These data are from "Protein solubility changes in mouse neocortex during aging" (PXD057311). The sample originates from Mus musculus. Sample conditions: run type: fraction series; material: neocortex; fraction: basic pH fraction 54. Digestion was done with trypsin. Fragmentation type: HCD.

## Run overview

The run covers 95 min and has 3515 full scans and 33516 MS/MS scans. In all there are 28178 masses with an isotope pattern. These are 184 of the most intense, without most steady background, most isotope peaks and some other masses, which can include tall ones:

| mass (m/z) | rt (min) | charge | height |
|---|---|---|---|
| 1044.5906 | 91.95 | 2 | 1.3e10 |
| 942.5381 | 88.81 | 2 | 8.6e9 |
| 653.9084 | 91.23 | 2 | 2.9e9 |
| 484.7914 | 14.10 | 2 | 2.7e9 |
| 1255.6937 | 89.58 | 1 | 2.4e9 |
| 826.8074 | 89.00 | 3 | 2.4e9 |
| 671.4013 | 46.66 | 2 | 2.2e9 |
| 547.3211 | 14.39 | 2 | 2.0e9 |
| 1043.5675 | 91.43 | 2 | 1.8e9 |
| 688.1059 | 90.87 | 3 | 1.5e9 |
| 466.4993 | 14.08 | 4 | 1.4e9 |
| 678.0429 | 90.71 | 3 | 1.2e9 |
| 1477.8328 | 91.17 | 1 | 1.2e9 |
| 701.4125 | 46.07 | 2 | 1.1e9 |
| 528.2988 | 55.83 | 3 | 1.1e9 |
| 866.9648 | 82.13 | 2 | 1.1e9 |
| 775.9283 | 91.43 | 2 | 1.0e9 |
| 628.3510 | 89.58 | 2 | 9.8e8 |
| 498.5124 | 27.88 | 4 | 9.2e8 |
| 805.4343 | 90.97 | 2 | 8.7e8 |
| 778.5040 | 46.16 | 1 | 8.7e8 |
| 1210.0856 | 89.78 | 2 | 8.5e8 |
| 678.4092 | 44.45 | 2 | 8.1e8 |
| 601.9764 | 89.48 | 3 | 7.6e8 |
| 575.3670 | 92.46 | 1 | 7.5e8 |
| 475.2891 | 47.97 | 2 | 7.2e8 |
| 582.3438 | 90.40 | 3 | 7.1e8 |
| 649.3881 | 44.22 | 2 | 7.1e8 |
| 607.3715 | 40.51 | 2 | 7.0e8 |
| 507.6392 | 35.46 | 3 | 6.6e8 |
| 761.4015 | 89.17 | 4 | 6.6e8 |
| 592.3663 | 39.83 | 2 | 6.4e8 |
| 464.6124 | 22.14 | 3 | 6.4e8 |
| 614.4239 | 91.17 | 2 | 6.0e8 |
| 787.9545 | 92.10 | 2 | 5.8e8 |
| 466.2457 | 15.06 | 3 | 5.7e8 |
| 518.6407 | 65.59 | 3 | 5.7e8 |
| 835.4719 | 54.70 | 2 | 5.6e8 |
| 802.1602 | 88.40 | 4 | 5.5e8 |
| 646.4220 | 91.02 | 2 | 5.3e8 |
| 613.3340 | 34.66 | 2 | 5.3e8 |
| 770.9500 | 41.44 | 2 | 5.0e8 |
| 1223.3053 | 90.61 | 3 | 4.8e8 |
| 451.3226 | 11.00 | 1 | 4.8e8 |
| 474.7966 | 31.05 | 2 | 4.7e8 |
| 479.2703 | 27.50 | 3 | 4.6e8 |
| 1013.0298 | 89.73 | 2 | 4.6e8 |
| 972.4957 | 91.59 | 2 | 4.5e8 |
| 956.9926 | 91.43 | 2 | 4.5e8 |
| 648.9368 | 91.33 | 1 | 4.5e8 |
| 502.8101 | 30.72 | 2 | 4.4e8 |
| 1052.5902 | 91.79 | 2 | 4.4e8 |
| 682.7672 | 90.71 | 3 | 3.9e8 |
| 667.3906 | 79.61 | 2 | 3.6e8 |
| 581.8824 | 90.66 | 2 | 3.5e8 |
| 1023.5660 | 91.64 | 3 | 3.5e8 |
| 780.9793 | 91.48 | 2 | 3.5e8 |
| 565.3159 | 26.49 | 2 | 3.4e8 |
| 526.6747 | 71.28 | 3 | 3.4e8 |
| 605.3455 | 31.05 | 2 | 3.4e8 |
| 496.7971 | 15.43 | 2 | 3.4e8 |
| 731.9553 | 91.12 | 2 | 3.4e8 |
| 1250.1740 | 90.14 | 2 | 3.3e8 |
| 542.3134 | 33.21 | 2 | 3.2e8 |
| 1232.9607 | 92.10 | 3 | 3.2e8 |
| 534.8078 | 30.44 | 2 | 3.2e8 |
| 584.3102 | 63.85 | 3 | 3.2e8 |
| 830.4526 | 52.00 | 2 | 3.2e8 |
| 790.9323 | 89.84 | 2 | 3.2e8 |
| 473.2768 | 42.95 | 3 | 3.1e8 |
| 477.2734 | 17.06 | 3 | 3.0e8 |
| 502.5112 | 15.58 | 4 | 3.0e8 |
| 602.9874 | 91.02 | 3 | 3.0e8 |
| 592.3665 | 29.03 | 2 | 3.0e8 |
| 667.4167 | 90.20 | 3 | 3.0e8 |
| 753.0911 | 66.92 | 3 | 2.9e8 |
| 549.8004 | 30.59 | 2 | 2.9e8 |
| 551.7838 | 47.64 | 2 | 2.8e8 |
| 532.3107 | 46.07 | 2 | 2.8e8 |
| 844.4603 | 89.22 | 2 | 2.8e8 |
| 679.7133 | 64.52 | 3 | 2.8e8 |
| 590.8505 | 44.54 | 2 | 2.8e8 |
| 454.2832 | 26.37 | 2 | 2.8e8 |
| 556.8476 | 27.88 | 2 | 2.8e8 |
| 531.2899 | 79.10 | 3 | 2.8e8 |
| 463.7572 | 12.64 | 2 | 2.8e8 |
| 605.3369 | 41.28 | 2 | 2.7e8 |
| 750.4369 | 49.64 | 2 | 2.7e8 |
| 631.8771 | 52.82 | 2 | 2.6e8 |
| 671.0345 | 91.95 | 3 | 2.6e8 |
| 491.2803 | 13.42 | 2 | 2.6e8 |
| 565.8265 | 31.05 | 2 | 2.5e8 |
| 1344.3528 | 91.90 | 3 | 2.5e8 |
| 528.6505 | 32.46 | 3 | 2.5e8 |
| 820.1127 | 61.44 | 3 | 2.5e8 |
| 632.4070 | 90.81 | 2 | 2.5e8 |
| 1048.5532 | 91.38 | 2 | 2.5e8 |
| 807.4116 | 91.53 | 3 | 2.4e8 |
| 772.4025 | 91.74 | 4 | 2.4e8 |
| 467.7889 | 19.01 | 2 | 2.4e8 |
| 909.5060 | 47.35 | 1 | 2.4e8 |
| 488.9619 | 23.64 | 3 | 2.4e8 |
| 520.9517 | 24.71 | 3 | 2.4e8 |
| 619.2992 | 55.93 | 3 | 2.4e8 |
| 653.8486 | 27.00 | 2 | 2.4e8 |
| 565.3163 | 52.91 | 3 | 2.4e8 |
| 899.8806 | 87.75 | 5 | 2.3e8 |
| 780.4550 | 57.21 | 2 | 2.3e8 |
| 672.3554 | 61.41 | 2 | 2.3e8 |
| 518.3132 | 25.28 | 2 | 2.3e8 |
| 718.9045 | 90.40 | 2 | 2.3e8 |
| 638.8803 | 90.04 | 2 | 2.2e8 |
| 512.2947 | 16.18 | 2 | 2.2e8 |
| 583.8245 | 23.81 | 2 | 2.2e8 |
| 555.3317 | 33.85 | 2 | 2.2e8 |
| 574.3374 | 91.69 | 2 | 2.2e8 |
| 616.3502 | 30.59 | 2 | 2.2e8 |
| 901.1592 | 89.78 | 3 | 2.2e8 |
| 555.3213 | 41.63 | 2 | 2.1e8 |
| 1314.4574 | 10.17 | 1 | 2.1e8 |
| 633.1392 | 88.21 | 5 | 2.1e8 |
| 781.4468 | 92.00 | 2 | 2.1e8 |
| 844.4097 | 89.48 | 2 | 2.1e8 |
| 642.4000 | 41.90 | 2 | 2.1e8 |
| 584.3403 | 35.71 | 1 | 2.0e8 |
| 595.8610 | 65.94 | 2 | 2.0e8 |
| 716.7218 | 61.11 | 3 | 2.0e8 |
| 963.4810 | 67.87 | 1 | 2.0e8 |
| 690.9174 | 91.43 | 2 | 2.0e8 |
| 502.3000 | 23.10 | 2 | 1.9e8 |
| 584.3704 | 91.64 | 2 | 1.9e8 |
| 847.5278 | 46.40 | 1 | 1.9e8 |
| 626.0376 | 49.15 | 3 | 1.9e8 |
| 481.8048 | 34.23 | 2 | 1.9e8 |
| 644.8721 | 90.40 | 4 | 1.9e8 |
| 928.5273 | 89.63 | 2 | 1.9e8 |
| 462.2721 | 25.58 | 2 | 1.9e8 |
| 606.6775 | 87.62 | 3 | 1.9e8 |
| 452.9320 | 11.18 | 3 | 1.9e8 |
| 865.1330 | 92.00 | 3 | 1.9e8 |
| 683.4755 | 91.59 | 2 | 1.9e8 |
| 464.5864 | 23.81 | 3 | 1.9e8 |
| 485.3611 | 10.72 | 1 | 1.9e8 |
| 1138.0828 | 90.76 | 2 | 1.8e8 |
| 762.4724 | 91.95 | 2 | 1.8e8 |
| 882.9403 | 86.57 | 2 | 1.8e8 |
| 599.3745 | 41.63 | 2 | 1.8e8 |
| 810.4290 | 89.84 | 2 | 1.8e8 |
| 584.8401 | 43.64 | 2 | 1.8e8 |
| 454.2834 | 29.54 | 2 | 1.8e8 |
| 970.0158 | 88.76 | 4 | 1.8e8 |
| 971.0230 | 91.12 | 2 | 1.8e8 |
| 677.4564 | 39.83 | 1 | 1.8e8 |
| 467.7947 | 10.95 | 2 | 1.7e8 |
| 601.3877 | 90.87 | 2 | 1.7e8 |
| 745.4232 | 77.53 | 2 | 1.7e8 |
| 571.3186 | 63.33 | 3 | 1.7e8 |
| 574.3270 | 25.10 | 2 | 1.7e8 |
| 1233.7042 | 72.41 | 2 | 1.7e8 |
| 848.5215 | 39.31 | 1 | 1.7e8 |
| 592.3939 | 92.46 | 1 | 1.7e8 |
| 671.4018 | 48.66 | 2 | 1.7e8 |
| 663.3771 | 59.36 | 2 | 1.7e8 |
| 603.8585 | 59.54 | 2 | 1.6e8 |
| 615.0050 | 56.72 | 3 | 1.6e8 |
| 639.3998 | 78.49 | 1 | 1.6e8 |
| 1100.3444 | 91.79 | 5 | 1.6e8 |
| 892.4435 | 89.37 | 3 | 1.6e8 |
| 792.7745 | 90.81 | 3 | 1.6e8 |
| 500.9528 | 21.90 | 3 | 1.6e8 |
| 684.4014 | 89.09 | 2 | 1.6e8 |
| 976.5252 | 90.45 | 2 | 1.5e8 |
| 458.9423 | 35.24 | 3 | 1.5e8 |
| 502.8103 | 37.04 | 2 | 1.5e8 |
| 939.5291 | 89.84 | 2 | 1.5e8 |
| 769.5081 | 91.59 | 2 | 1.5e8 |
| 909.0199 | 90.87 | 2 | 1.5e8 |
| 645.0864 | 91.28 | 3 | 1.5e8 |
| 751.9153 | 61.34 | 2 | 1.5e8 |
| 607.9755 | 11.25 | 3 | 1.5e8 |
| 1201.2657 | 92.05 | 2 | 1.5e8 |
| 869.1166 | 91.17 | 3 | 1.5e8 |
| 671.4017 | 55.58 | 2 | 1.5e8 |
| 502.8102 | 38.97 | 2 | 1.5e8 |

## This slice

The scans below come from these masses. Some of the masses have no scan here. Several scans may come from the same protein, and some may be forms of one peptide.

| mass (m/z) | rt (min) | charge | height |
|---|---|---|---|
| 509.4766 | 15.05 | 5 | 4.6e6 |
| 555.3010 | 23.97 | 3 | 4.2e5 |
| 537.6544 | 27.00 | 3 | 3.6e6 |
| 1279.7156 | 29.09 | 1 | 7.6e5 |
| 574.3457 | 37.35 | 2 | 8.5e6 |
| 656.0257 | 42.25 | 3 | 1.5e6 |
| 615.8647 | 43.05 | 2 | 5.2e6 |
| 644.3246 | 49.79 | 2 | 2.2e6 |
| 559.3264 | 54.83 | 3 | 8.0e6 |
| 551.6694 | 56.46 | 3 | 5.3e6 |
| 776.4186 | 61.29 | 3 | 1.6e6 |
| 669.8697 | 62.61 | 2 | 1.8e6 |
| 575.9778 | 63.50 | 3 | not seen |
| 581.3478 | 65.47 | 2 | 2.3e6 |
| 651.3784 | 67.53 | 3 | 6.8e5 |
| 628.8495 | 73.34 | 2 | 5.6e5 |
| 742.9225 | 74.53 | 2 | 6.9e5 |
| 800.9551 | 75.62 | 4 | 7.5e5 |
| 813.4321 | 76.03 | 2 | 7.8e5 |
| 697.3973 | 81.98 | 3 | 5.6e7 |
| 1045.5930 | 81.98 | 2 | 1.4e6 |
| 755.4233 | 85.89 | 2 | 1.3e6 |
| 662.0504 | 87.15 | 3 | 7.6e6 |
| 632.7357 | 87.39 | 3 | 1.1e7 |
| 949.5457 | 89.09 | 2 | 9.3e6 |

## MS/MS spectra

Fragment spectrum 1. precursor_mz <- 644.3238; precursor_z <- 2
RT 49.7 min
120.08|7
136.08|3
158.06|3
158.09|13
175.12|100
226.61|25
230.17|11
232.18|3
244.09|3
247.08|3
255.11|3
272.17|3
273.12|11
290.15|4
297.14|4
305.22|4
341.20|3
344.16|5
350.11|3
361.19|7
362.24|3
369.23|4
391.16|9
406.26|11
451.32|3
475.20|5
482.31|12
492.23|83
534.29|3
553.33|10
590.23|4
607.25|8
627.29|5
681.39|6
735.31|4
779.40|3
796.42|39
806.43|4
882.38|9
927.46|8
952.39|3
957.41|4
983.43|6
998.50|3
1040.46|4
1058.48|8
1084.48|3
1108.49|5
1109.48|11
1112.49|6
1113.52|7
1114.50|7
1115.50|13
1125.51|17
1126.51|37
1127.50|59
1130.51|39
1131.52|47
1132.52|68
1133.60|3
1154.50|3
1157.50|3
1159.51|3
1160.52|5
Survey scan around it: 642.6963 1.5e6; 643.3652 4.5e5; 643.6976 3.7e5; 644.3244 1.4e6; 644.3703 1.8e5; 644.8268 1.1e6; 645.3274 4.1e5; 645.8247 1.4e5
Likeliest peptide: (tmtpro)-TFQDMADR
Match probability: 99%
Protein: Exocyst complex component 4 (Exoc4, O35382)
Ions assigned:
- 120.08: imm(F)
- 158.09: y1-NH3
- 175.12: y1
- 244.09: int(QD)
- 247.08: int(DM)
- 273.12: y2-NH3
- 290.15: y2
- 305.22: tag ion
- 344.16: y3-NH3
- 361.19: y3
- 391.16: int(FQD)
- 406.26: b1
- 475.20: y4-NH3
- 492.23: y4
- 553.33: b2
- 590.23: y5-NH3
- 607.25: y5
- 681.39: b3
- 735.31: y6
- 779.40: b4-NH3
- 796.42: b4
- 882.38: y7
- 927.46: b5
- 998.50: b6
- 1113.52: b7

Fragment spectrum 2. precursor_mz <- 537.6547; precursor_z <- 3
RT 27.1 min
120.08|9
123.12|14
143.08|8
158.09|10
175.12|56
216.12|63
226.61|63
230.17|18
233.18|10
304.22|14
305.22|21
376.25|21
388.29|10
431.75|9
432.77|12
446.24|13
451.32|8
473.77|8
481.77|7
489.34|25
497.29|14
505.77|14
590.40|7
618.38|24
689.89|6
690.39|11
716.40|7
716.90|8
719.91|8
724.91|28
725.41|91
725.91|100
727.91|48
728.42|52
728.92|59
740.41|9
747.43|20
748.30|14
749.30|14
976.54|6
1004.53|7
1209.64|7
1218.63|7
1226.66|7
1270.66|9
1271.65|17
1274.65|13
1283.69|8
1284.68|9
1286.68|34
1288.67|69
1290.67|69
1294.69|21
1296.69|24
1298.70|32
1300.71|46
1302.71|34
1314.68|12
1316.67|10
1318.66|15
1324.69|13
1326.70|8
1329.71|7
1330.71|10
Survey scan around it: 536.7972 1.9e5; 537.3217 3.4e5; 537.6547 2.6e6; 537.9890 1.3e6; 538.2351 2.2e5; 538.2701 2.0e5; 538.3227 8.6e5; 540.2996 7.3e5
Likeliest peptide: (tmtpro)-ALEEQEK(tmtpro)R
Match probability: 98%
Protein: ADP-ribosylation factor-like protein 13B (Arl13b, Q640N2)
Ions assigned:
- 158.09: y1-NH3
- 175.12: y1
- 304.22: y2++
- 305.22: tag ion
- 376.25: b1
- 432.77: y4++
- 489.34: b2
- 497.29: y5++
- 590.40: y2-NH3
- 618.38: b3
- 747.43: b4
- 976.54: y5-NH3
- 1004.53: b6

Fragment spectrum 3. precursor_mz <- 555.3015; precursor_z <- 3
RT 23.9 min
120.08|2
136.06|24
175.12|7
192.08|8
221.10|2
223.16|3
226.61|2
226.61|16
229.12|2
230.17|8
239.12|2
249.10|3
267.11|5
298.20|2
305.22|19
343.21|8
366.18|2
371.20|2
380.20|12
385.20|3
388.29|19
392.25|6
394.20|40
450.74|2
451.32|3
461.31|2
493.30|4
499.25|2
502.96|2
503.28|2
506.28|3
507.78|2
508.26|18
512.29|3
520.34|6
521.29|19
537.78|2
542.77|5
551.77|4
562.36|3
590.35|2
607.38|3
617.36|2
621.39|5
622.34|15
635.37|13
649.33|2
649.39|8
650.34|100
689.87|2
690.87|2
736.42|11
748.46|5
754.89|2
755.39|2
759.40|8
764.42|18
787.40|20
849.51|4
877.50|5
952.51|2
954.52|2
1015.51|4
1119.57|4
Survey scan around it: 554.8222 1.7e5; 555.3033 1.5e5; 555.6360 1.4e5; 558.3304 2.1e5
Likeliest peptide: (tmtpro)-HEDTLTLFPMR
Match probability: 75%
Alternative assignments: something unlisted, probability 25%
Protein: Coagulation factor V (F5, O88783), if the peptide is right
Ions assigned:
- 120.08: imm(F)
- 175.12: y1
- 305.22: tag ion
- 385.20: b4-H2O++
- 394.20: b4++
- 450.74: b5++
- 622.34: b8-H2O++
- 759.40: a4
- 764.42: y6
- 787.40: b4
- 877.50: y7

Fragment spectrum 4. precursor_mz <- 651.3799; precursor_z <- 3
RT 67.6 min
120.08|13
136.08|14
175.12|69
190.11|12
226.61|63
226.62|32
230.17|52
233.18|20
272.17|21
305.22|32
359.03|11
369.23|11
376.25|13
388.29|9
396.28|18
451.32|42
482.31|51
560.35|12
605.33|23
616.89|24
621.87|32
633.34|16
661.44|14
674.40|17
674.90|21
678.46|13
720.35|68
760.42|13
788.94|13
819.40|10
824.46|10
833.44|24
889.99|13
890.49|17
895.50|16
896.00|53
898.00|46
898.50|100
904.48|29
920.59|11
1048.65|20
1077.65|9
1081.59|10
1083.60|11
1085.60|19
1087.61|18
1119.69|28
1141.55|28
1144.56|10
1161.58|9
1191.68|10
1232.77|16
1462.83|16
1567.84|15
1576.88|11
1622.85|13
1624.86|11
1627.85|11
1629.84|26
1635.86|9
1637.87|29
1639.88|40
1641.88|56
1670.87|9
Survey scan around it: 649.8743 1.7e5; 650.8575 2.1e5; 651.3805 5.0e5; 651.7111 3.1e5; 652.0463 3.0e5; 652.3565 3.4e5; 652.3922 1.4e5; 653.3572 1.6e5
Likeliest peptide: (tmtpro)-ANDDIAQEIAK(tmtpro)R
Match probability: 99%
Protein: Protein O-glucosyltransferase 1 (Poglut1, Q8BYB9)
Ions assigned:
- 175.12: y1
- 305.22: tag ion
- 376.25: b1
- 396.28: y4++
- 560.35: y7++
- 605.33: b3
- 616.89: y8++
- 661.44: y3-NH3
- 674.40: y9++
- 674.90: y9++ isotope
- 678.46: y3
- 720.35: b4
- 788.94: y11++
- 833.44: b5
- 904.48: b6
- 920.59: y5
- 1048.65: y6
- 1119.69: y7
- 1144.56: b8-NH3
- 1161.58: b8
- 1232.77: y8
- 1462.83: y10
- 1576.88: y11

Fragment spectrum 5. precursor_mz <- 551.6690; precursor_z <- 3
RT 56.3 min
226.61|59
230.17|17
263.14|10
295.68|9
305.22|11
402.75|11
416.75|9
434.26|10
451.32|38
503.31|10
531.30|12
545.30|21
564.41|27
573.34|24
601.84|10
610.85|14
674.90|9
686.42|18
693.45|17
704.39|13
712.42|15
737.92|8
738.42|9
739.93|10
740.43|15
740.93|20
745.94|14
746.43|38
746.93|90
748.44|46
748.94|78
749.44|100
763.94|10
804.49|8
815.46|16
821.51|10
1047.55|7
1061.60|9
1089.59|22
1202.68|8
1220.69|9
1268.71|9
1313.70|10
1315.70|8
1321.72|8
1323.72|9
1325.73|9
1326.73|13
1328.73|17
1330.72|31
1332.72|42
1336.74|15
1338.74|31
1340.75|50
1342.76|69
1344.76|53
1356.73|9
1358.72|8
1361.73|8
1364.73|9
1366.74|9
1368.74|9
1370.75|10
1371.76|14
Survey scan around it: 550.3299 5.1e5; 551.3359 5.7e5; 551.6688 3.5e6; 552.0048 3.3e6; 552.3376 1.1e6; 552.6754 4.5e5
Likeliest peptide: (tmtpro)-ERLEQELK(tmtpro)
Match probability: 99%
Protein: Exocyst complex component 4 (Exoc4, O35382)
Ions assigned:
- 295.68: b2++
- 305.22: tag ion
- 416.75: b4++
- 434.26: b1
- 451.32: y1
- 545.30: b6++
- 564.41: y2
- 573.34: b2-NH3
- 601.84: b7++
- 686.42: b3-NH3
- 693.45: y3
- 804.49: y4-NH3
- 815.46: b4-NH3
- 821.51: y4
- 1061.60: a6
- 1089.59: b6
- 1202.68: b7

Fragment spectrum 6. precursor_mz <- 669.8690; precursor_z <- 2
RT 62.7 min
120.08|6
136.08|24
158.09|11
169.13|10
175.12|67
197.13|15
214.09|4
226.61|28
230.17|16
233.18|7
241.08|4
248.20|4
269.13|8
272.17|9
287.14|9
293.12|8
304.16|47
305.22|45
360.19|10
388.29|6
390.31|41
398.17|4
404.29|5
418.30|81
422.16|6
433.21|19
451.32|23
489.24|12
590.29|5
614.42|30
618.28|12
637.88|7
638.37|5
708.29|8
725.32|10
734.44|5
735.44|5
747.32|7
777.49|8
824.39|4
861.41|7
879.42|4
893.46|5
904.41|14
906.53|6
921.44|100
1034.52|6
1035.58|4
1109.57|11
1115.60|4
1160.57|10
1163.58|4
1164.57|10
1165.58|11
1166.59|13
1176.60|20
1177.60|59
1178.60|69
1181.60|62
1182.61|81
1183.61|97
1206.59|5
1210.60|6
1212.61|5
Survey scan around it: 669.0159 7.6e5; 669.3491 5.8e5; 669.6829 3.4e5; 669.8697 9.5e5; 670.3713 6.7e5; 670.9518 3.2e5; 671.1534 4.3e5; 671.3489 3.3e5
Likeliest peptide: (tmtpro)-IPVYEEER
Match probability: 99%
Protein: Metal transporter CNNM3 (Cnnm3, Q32NY4)
Ions assigned:
- 136.08: imm(Y)
- 158.09: y1-NH3
- 175.12: y1
- 287.14: y2-NH3
- 304.16: y2
- 305.22: tag ion
- 360.19: int(PVY)
- 390.31: a1
- 418.30: b1
- 422.16: int(YEE)
- 433.21: y3
- 489.24: int(PVYE)
- 614.42: b3
- 618.28: int(PVYEE)
- 708.29: y5-NH3
- 725.32: y5
- 747.32: int(PVYEEE)
- 777.49: b4
- 824.39: y6
- 904.41: y7-NH3
- 906.53: b5
- 921.44: y7
- 1035.58: b6

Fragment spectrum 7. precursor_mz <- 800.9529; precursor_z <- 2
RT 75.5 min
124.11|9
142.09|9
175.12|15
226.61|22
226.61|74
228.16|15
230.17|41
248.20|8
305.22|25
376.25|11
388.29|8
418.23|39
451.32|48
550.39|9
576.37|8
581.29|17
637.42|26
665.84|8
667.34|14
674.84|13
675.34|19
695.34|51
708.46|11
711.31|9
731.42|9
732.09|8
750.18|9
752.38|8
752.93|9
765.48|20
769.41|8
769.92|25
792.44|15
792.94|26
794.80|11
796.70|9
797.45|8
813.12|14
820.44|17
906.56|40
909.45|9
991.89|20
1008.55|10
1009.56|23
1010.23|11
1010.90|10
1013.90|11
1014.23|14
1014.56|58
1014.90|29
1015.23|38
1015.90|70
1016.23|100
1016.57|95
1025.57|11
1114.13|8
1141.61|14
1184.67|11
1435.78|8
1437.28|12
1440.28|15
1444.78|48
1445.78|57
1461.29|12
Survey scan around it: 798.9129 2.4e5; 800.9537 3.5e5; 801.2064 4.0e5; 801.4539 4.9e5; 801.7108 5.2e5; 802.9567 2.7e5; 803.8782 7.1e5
Likeliest peptide: (tmtpro)-EM(ox)NLQDVK(tmtpro)
Match probability: 25%
Alternative assignments: something unlisted, probability 75%
Protein: Exocyst complex component 4 (Exoc4, O35382), if the peptide is right
Ions assigned:
- 305.22: tag ion
- 451.32: y1
- 550.39: y2
- 581.29: b2
- 667.34: a3
- 695.34: b3
- 792.44: precursor-NH3++
- 792.94: precursor-NH3++ isotope
- 906.56: y5

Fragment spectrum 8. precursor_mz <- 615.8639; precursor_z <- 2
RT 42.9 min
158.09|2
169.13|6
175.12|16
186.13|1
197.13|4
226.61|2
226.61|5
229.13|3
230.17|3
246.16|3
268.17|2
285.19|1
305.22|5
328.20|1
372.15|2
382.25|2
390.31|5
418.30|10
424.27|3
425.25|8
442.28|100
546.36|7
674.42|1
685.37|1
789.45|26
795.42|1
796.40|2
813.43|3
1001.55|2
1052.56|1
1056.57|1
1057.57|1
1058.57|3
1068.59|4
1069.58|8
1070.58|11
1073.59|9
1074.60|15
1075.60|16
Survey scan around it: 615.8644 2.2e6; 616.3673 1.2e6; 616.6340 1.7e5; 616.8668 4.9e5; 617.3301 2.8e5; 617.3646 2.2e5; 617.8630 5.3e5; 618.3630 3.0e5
Likeliest peptide: (tmtpro)-IQAGDPVAR
Match probability: 99%
Protein: DNA-directed RNA polymerases I, II, and III subunit RPABC1 (Polr2e, Q80UW8)
Ions assigned:
- 158.09: y1-NH3
- 169.13: int(PV-CO)
- 175.12: y1
- 197.13: int(PV)
- 229.13: y2-NH3
- 246.16: y2
- 268.17: int(PVA)
- 305.22: tag ion
- 328.20: y3-NH3
- 372.15: int(QAGD)
- 390.31: a1
- 418.30: b1
- 424.27: y4-H2O
- 425.25: y4-NH3
- 442.28: y4
- 546.36: b2
- 674.42: b4
- 685.37: y7
- 789.45: b5
- 795.42: y8-H2O
- 796.40: y8-NH3
- 813.43: y8

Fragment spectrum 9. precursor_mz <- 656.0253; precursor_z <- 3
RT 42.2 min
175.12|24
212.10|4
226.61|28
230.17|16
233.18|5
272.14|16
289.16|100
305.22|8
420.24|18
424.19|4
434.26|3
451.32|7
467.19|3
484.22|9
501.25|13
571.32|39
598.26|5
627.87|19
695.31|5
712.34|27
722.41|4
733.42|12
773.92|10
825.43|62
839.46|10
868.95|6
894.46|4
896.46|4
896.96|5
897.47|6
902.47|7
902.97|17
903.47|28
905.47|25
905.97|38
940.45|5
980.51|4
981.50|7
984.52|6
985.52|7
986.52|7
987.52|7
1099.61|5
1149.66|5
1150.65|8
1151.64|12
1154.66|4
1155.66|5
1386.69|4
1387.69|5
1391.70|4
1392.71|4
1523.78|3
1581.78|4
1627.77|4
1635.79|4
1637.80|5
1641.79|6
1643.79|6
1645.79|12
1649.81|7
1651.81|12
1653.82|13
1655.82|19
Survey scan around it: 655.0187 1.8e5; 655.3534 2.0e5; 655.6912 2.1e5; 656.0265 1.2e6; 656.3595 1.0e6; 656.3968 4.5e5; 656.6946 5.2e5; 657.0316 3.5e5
Likeliest peptide: (tmtpro)-DSSK(tmtpro)DLPNPDNR
Match probability: 99%
Protein: Transcription factor 20 (Tcf20, Q9EPQ8)
Ions assigned:
- 175.12: y1
- 212.10: int(PN)
- 272.14: y2-NH3
- 289.16: y2
- 305.22: tag ion
- 420.24: b1
- 424.19: int(PNPD)
- 484.22: y4-NH3
- 501.25: y4
- 571.32: b5++
- 598.26: y5-NH3
- 627.87: b6++
- 695.31: y6-NH3
- 712.34: y6
- 722.41: int(SSK(tmtpro)D)
- 733.42: b8++
- 773.92: y11++
- 825.43: y7
- 839.46: b10++
- 940.45: y8

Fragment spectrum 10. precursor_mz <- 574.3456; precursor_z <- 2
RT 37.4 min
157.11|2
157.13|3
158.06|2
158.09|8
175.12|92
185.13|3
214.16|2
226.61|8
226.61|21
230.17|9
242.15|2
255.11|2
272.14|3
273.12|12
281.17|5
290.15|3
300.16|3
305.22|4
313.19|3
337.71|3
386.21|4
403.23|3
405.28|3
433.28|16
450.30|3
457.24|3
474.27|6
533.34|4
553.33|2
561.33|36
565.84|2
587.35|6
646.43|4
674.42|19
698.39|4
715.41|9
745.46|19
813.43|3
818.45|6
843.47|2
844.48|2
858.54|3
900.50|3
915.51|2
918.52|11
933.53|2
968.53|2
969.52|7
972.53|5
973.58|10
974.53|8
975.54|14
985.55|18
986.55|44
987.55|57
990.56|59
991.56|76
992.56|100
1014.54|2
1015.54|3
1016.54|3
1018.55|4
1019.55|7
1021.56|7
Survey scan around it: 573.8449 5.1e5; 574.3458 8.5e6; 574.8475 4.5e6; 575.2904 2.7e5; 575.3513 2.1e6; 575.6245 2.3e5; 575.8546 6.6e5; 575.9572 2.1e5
Likeliest peptide: (tmtpro)-QQIALDR
Match probability: 99%
Protein: UBX domain-containing protein 4 (Ubxn4, Q8VCH8)
Ions assigned:
- 157.11: y1-H2O
- 158.09: y1-NH3
- 175.12: y1
- 272.14: y2-H2O
- 273.12: y2-NH3
- 290.15: y2
- 300.16: int(ALD)
- 305.22: tag ion
- 313.19: int(QIA)
- 386.21: y3-NH3
- 403.23: y3
- 405.28: a1
- 433.28: b1
- 457.24: y4-NH3
- 474.27: y4
- 533.34: a2
- 561.33: b2
- 565.84: precursor-NH3++
- 587.35: y5
- 646.43: a3
- 674.42: b3
- 698.39: y6-NH3
- 715.41: y6
- 745.46: b4
- 858.54: b5
- 973.58: b6

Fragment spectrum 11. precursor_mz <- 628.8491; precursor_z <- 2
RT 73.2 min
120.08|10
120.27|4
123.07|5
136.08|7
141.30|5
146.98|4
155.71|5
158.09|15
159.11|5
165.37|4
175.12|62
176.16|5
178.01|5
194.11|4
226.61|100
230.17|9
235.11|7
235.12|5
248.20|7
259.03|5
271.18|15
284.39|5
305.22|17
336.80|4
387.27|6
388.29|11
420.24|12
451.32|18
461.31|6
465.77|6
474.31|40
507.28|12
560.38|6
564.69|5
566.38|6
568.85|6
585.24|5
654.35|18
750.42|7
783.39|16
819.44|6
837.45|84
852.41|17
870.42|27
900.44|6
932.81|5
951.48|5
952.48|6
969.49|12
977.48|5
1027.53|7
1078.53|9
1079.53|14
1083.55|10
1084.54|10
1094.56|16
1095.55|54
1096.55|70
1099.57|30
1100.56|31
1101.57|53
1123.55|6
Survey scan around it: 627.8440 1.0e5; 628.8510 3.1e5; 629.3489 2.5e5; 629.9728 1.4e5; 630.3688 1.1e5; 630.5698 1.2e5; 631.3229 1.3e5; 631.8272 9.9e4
Likeliest peptide: (tmtpro)-DSFESVIR
Match probability: 99%
Protein: Putative pre-mRNA-splicing factor ATP-dependent RNA helicase DHX32 (Dhx32, Q8BZS9)
Ions assigned:
- 120.08: imm(F)
- 158.09: y1-NH3
- 175.12: y1
- 271.18: y2-NH3
- 305.22: tag ion
- 387.27: y3
- 420.24: b1
- 474.31: y4
- 507.28: b2
- 654.35: b3
- 750.42: y6
- 783.39: b4
- 819.44: y7-H2O
- 837.45: y7
- 852.41: b5-H2O
- 870.42: b5
- 951.48: b6-H2O
- 969.49: b6

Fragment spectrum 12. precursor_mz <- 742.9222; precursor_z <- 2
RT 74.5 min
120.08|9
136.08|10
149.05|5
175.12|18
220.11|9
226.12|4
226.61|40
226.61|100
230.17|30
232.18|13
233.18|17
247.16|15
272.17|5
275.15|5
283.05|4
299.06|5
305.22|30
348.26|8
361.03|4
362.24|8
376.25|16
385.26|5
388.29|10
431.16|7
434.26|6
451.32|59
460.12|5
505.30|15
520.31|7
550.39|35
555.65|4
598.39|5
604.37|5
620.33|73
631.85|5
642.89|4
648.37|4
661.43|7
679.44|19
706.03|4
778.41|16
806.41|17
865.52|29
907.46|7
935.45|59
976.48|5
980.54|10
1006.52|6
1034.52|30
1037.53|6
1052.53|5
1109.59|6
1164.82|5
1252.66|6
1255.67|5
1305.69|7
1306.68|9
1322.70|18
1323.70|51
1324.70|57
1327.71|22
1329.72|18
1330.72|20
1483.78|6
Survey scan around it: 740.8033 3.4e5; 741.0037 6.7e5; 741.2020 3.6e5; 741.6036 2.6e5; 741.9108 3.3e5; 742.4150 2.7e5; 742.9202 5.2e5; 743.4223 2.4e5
Likeliest peptide: (tmtpro)-AEDWEVK(tmtpro)
Match probability: 99%
Protein: Centrosomal protein of 135 kDa (Cep135, Q6P5D4)
Ions assigned:
- 305.22: tag ion
- 348.26: a1
- 376.25: b1
- 431.16: int(EDW)
- 451.32: y1
- 505.30: b2
- 550.39: y2
- 620.33: b3
- 661.43: y3-H2O
- 679.44: y3
- 778.41: a4
- 806.41: b4
- 865.52: y4
- 907.46: a5
- 935.45: b5
- 980.54: y5
- 1006.52: a6
- 1034.52: b6
- 1109.59: y6

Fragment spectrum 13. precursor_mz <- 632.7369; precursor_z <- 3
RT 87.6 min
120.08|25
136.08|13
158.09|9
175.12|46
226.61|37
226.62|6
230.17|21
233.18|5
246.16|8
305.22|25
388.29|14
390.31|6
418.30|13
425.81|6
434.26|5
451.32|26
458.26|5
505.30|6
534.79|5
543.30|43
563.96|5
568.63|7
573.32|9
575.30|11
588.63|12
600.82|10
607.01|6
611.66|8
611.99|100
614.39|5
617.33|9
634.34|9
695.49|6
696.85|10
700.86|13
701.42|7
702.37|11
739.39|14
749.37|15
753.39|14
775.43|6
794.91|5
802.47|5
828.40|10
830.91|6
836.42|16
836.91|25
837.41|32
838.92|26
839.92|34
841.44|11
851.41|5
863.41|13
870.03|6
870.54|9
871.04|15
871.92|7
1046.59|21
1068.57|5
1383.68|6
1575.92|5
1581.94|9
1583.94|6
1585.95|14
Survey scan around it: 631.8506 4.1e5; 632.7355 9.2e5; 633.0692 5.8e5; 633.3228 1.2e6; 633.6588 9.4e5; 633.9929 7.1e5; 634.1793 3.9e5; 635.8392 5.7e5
Likeliest peptide: (tmtpro)-LK(tmtpro)PFTSYK(tmtpro)
Match probability: 90%
Protein: Protein sidekick-2 (Sdk2, Q6V4S5)
Ions assigned:
- 120.08: imm(F)
- 136.08: imm(Y)
- 305.22: tag ion
- 390.31: a1
- 418.30: b1
- 425.81: b2++
- 451.32: y1
- 614.39: y2
- 701.42: y3
- 802.47: y4
- 1046.59: y6

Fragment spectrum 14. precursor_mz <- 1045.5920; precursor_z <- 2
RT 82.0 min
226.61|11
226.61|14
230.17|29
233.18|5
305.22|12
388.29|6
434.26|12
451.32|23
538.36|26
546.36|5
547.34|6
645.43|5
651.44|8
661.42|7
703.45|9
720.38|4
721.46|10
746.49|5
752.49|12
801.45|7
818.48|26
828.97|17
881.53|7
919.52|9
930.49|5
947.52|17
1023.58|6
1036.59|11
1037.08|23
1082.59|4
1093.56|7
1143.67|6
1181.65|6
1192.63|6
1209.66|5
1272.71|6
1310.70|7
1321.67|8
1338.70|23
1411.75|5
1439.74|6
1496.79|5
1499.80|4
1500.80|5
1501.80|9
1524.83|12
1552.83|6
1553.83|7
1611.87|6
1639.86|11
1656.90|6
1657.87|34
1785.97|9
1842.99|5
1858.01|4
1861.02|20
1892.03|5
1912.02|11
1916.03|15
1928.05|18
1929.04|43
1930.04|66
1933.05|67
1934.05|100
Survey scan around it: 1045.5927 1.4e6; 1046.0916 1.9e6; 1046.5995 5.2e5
Likeliest peptide: (tmtpro)-EIRDEYVETLSK(tmtpro)
Match probability: 99%
Protein: Vacuolar protein sorting-associated protein 52 homolog (Vps52, Q8C754)
Ions assigned:
- 305.22: tag ion
- 434.26: b1
- 451.32: y1
- 538.36: y2
- 547.34: b2
- 651.44: y3
- 703.45: b3
- 720.38: b9++
- 752.49: y4
- 801.45: b4-NH3
- 818.48: b4
- 828.97: y11++
- 881.53: y5
- 919.52: a5
- 930.49: b5-NH3
- 947.52: b5
- 1036.59: precursor-H2O++
- 1037.08: precursor-NH3++
- 1093.56: b6-NH3
- 1143.67: y7
- 1181.65: a7
- 1192.63: b7-NH3
- 1209.66: b7
- 1272.71: y8
- 1310.70: a8
- 1321.67: b8-NH3
- 1338.70: b8
- 1411.75: a9
- 1439.74: b9
- 1524.83: a10
- 1552.83: b10
- 1553.83: b10 isotope
- 1611.87: a11
- 1639.86: b11

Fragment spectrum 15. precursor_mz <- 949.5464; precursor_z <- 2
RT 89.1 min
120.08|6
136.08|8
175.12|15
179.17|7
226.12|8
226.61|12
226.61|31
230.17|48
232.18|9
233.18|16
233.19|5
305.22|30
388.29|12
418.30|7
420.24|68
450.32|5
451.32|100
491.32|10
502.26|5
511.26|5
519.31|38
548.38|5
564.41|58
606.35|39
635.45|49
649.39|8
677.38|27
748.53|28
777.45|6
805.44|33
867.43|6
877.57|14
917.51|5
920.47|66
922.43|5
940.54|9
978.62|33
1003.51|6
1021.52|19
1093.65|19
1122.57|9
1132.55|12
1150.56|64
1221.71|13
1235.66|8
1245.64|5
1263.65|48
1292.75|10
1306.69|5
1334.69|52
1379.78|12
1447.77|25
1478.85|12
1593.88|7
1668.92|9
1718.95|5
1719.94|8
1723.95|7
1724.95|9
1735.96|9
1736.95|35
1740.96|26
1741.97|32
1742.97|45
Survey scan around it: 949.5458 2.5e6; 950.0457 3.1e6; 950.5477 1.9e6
Likeliest peptide: (tmtpro)-DVSAQDTELALK(tmtpro)
Match probability: 99%
Protein: L-threonine aldolase (Tha1, Q6XPS7)
Ions assigned:
- 305.22: tag ion
- 420.24: b1
- 451.32: y1
- 491.32: a2
- 519.31: b2
- 564.41: y2
- 606.35: b3
- 635.45: y3
- 649.39: a4
- 677.38: b4
- 748.53: y4
- 777.45: a5
- 805.44: b5
- 877.57: y5
- 920.47: b6
- 940.54: precursor-H2O++
- 978.62: y6
- 1003.51: b7-H2O
- 1021.52: b7
- 1093.65: y7
- 1122.57: a8
- 1132.55: b8-H2O
- 1150.56: b8
- 1221.71: y8
- 1235.66: a9
- 1245.64: b9-H2O
- 1263.65: b9
- 1292.75: y9
- 1306.69: a10
- 1334.69: b10
- 1379.78: y10
- 1447.77: b11
- 1478.85: y11

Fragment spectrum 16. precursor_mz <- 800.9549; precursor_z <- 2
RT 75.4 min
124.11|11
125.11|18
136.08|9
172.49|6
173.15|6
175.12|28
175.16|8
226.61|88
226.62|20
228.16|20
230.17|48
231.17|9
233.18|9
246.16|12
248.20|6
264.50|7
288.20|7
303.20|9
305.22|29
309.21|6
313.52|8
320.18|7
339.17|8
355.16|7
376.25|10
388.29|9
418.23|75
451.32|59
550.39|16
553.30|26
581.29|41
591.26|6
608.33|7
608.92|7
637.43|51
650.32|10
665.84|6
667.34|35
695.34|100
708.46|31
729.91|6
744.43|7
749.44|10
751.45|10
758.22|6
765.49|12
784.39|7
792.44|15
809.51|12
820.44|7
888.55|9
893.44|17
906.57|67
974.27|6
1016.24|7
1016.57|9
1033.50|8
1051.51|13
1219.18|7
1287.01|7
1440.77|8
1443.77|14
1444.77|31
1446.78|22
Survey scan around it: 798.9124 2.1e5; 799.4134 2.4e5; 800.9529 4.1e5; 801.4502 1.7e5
Likeliest peptide: no peptide assigned

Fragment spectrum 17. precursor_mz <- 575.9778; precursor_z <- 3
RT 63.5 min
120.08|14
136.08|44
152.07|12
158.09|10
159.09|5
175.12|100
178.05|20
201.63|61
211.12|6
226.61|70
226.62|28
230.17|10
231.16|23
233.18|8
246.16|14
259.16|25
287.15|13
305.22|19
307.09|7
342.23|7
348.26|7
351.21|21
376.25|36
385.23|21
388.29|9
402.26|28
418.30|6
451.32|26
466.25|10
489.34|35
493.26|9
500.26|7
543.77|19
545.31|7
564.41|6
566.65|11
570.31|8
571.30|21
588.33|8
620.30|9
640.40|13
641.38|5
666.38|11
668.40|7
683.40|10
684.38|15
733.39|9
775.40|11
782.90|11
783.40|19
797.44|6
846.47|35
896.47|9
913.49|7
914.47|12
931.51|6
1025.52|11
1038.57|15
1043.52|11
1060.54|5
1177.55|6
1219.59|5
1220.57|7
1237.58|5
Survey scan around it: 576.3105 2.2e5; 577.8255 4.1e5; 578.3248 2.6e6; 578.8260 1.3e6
Likeliest peptide: (tmtpro)-ALDYEEQRELR
Match probability: 98%
Protein: Protocadherin-betaS (Pcdhb19, Q925L2)
Ions assigned:
- 136.08: imm(Y)
- 158.09: y1-NH3
- 175.12: y1
- 305.22: tag ion
- 348.26: a1
- 351.21: y5++
- 376.25: b1
- 489.34: b2
- 683.40: y5-H2O
- 684.38: y5-NH3
- 896.47: b5
- 1025.52: b6
- 1219.59: y9-H2O
- 1220.57: y9-NH3
- 1237.58: y9

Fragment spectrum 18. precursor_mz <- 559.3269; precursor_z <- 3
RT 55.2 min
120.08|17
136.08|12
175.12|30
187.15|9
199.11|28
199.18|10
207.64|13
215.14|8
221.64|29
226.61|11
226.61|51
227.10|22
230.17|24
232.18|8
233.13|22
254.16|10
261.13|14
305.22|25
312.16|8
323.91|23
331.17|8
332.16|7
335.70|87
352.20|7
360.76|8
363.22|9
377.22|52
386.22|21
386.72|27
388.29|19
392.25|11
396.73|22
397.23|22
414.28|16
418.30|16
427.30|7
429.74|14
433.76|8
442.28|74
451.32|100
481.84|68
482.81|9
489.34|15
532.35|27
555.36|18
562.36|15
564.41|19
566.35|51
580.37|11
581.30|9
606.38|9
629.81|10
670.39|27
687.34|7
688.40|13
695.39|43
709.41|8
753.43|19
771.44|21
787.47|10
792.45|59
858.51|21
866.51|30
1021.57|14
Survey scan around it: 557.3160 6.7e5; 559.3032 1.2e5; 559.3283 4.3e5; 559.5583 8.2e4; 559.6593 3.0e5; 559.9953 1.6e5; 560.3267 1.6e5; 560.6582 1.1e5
Likeliest peptide: (tmtpro)-HLDTIPEDK(tmtpro)
Match probability: 99%
Protein: Cyclin-dependent kinase 14 (Cdk14, O35495)
Ions assigned:
- 187.15: int(TI-CO)
- 199.11: int(PE-CO)
- 215.14: int(TI)
- 221.64: b1++
- 227.10: int(PE)
- 305.22: tag ion
- 335.70: b3++
- 377.22: b4-H2O++
- 386.22: b4++
- 396.73: y4++
- 397.23: y4++ isotope
- 414.28: a1
- 433.76: b5-H2O++
- 442.28: b1
- 451.32: y1
- 555.36: b2
- 566.35: y2
- 670.39: b3
- 695.39: y3
- 753.43: b4-H2O
- 771.44: b4
- 792.45: y4
- 866.51: b5-H2O

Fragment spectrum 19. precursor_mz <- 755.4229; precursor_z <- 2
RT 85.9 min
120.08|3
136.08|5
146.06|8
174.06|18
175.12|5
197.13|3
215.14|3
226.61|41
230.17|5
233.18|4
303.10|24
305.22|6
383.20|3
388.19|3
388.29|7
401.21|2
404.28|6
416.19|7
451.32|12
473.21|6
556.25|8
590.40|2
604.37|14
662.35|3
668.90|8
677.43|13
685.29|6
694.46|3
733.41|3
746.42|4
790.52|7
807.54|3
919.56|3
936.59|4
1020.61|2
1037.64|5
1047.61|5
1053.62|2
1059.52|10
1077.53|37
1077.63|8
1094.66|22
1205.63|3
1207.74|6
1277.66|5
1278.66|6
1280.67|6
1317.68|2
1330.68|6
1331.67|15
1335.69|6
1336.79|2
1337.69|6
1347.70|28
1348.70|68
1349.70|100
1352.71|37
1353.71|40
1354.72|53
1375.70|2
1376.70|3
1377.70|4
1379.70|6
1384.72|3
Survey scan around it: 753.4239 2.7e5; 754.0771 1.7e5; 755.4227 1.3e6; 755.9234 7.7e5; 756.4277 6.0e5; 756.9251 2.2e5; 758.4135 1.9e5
Likeliest peptide: (ac)-MEIGTEISRK(tmtpro)
Match probability: 99%
Protein: Zinc finger CCCH domain-containing protein 14 (Zc3h14, Q8BJ05)
Ions assigned:
- 146.06: a1
- 174.06: b1
- 303.10: b2
- 305.22: tag ion
- 388.19: a3
- 401.21: int(EIGT)
- 416.19: b3
- 451.32: y1
- 473.21: b4
- 556.25: b5-H2O
- 590.40: y2-NH3
- 604.37: y8++
- 668.90: y9++
- 677.43: y3-NH3
- 685.29: b6-H2O
- 694.46: y3
- 746.42: precursor-H2O++
- 790.52: y4-NH3
- 807.54: y4
- 919.56: y5-NH3
- 936.59: y5
- 1020.61: y6-NH3
- 1037.64: y6
- 1059.52: b9
- 1077.63: y7-NH3
- 1094.66: y7
- 1207.74: y8
- 1336.79: y9

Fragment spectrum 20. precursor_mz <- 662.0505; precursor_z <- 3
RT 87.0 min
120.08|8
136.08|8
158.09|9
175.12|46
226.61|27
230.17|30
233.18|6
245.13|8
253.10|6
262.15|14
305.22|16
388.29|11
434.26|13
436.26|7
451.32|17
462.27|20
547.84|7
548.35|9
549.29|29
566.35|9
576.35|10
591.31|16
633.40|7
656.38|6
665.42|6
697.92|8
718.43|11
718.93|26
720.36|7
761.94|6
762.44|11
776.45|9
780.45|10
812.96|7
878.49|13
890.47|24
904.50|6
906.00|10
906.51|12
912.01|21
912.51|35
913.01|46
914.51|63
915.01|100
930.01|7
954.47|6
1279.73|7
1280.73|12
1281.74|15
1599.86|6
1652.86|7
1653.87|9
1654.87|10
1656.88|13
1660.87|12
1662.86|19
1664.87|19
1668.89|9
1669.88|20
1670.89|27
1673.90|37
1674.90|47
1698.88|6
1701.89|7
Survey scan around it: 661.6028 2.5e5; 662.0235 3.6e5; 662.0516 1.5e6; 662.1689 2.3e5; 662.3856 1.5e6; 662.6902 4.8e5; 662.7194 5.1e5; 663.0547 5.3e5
Likeliest peptide: (tmtpro)-EDLK(tmtpro)GLEETVSR
Match probability: 99%
Protein: Kinesin heavy chain isoform 5C (Kif5c, P28738)
Ions assigned:
- 158.09: y1-NH3
- 175.12: y1
- 245.13: y2-NH3
- 262.15: y2
- 305.22: tag ion
- 434.26: b1
- 462.27: y4
- 547.84: b4++
- 548.35: b4++ isotope
- 549.29: b2
- 576.35: b5++
- 591.31: y5
- 718.43: y10++
- 720.36: y6
- 761.94: b8++
- 762.44: b8++ isotope
- 890.47: y8

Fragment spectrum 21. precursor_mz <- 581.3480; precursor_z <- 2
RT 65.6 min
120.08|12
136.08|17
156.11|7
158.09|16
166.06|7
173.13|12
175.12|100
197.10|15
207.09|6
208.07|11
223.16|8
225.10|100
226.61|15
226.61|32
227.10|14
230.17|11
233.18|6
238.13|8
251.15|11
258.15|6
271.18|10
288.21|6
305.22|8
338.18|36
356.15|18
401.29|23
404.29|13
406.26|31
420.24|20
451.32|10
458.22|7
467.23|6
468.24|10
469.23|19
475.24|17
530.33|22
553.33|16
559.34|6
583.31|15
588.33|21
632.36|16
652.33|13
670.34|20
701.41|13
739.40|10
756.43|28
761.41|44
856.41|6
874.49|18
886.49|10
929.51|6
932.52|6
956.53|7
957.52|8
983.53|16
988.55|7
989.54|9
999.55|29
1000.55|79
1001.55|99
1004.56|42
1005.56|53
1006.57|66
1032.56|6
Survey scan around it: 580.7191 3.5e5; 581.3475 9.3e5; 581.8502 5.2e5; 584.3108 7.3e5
Likeliest peptide: (tmtpro)-TPEELLR
Match probability: 99%
Protein: Charged multivesicular body protein 2a (Chmp2a, Q9DB34)
Ions assigned:
- 158.09: y1-NH3
- 175.12: y1
- 271.18: y2-NH3
- 288.21: y2
- 305.22: tag ion
- 356.15: int(PEE)
- 401.29: y3
- 406.26: b1
- 469.23: int(PEEL)
- 530.33: y4
- 632.36: b3
- 739.40: y6-NH3
- 756.43: y6
- 761.41: b4
- 874.49: b5
Another precursor seems to contribute: (tmtpro)-DYSADGQLLHYR [z=3] - y2 338.18, y3 475.24, b2 583.31, y4 588.33, b3 670.34, y5 701.41, b5 856.41, y7 886.49

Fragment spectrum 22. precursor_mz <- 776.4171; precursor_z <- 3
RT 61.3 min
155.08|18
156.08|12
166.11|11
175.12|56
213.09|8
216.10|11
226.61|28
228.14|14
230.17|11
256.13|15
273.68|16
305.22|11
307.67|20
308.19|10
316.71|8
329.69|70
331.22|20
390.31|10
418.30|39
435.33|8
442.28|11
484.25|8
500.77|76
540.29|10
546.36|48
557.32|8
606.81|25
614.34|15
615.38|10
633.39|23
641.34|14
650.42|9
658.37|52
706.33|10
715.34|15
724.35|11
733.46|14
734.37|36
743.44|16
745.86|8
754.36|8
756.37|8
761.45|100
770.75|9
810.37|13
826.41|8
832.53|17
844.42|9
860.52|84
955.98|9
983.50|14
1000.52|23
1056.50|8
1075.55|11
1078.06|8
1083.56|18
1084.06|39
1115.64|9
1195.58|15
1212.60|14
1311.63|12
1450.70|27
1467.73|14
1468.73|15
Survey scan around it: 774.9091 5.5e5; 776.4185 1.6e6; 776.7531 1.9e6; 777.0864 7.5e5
Likeliest peptide: (tmtpro)-LQSQVPGTPDAGVDTPERR
Match probability: 99%
Protein: Zinc finger CCCH-type with G patch domain-containing protein (Zgpat, Q8VDM1)
Ions assigned:
- 155.08: int(PG)
- 166.11: y2++
- 175.12: y1
- 213.09: int(PD)
- 216.10: int(QS)
- 228.14: int(QV)
- 256.13: int(PGT)
- 305.22: tag ion
- 329.69: y5++
- 331.22: y2
- 390.31: a1
- 418.30: b1
- 484.25: int(TPER)
- 500.77: y9++
- 540.29: y4-NH3
- 546.36: b2
- 557.32: y4
- 606.81: y11++
- 615.38: b3-H2O
- 633.39: b3
- 641.34: y5-NH3
- 658.37: y5
- 733.46: a4
- 734.37: y14++
- 743.44: b4-H2O
- 756.37: y6-NH3
- 761.45: b4
- 770.75: precursor-NH3+++
- 832.53: a5
- 860.52: b5
- 983.50: y9-NH3
- 1000.52: y9
- 1115.64: b8
- 1195.58: y11-NH3
- 1212.60: y11
- 1450.70: y14-NH3
- 1467.73: y14
- 1468.73: y14 isotope

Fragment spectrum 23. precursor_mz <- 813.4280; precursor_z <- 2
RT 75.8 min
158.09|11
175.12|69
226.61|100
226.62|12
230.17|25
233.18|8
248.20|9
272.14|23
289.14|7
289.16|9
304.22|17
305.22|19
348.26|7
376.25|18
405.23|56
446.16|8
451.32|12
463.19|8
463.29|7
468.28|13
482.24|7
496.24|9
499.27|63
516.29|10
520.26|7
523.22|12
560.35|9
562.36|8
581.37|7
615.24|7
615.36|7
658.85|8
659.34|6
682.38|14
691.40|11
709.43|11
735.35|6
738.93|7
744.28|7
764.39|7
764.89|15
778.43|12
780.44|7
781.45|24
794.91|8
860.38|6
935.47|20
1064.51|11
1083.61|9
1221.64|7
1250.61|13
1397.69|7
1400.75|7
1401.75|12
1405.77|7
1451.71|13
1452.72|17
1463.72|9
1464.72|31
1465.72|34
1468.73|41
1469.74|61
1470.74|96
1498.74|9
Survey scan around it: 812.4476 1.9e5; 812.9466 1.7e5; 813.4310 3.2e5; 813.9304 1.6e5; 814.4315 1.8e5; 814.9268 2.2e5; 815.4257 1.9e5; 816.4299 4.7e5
Likeliest peptide: (tmtpro)-ASVESLSQDVMR
Match probability: 90%
Protein: Vacuolar protein sorting-associated protein 52 homolog (Vps52, Q8C754)
Ions assigned:
- 158.09: y1-NH3
- 175.12: y1
- 289.14: y2-NH3
- 305.22: tag ion
- 348.26: a1
- 376.25: b1
- 405.23: y3
- 463.29: b2
- 520.26: y4
- 562.36: b3
- 691.40: b4
- 735.35: y6
- 778.43: b5
- 935.47: y8
- 1064.51: y9
- 1221.64: b9
- 1250.61: y11

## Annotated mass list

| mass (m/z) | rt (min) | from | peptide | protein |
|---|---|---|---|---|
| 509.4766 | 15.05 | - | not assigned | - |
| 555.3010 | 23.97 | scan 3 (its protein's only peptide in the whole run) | (tmtpro)-HEDTLTLFPMR (uncertain) | F5, if the peptide is right (rests on one peptide) |
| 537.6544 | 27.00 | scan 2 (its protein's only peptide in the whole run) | (tmtpro)-ALEEQEK(tmtpro)R | Arl13b (rests on one peptide) |
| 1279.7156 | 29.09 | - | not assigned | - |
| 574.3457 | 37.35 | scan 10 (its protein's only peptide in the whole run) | (tmtpro)-QQIALDR | Ubxn4 (rests on one peptide) |
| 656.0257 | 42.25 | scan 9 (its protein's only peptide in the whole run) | (tmtpro)-DSSK(tmtpro)DLPNPDNR | Tcf20 (rests on one peptide) |
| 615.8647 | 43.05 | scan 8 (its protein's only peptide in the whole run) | (tmtpro)-IQAGDPVAR | Polr2e (rests on one peptide) |
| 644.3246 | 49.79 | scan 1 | (tmtpro)-TFQDMADR | Exoc4 |
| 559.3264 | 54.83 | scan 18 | (tmtpro)-HLDTIPEDK(tmtpro) | Cdk14 |
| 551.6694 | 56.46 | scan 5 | (tmtpro)-ERLEQELK(tmtpro) | Exoc4 |
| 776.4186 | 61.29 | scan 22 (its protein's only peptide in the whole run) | (tmtpro)-LQSQVPGTPDAGVDTPERR | Zgpat (rests on one peptide) |
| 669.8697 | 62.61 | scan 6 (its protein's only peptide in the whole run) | (tmtpro)-IPVYEEER | Cnnm3 (rests on one peptide) |
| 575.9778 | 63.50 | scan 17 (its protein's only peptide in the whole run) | (tmtpro)-ALDYEEQRELR | Pcdhb19 (rests on one peptide) |
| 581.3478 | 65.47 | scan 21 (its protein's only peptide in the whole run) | (tmtpro)-TPEELLR | Chmp2a (rests on one peptide) |
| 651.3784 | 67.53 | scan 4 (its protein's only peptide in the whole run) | (tmtpro)-ANDDIAQEIAK(tmtpro)R | Poglut1 (rests on one peptide) |
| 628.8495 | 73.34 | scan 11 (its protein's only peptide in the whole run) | (tmtpro)-DSFESVIR | Dhx32 (rests on one peptide) |
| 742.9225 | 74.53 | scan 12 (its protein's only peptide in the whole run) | (tmtpro)-AEDWEVK(tmtpro) | Cep135 (rests on one peptide) |
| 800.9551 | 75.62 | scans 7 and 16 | (tmtpro)-EM(ox)NLQDVK(tmtpro) (only a guess) | Exoc4, if the peptide is right |
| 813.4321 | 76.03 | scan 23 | (tmtpro)-ASVESLSQDVMR | Vps52 |
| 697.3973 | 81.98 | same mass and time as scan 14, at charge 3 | (tmtpro)-EIRDEYVETLSK(tmtpro) | Vps52 |
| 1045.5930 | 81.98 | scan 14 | (tmtpro)-EIRDEYVETLSK(tmtpro) | Vps52 |
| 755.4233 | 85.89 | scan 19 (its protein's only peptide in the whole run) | (ac)-MEIGTEISRK(tmtpro) | Zc3h14 (rests on one peptide) |
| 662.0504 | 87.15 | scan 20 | (tmtpro)-EDLK(tmtpro)GLEETVSR | Kif5c |
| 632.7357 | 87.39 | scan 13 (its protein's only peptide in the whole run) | (tmtpro)-LK(tmtpro)PFTSYK(tmtpro) | Sdk2 (rests on one peptide) |
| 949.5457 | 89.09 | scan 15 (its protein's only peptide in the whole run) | (tmtpro)-DVSAQDTELALK(tmtpro) | Tha1 (rests on one peptide) |

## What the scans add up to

- Scans 1 and 5: 2 peptides of Exocyst complex component 4 (Exoc4, O35382). These scans cover residues 302-309 and 767-774 of its 975 residues. Scan 7 may belong here too.
- Scans 14 and 23: 2 peptides of Vacuolar protein sorting-associated protein 52 homolog (Vps52, Q8C754). These scans cover residues 283-294 and 651-662 of its 723 residues.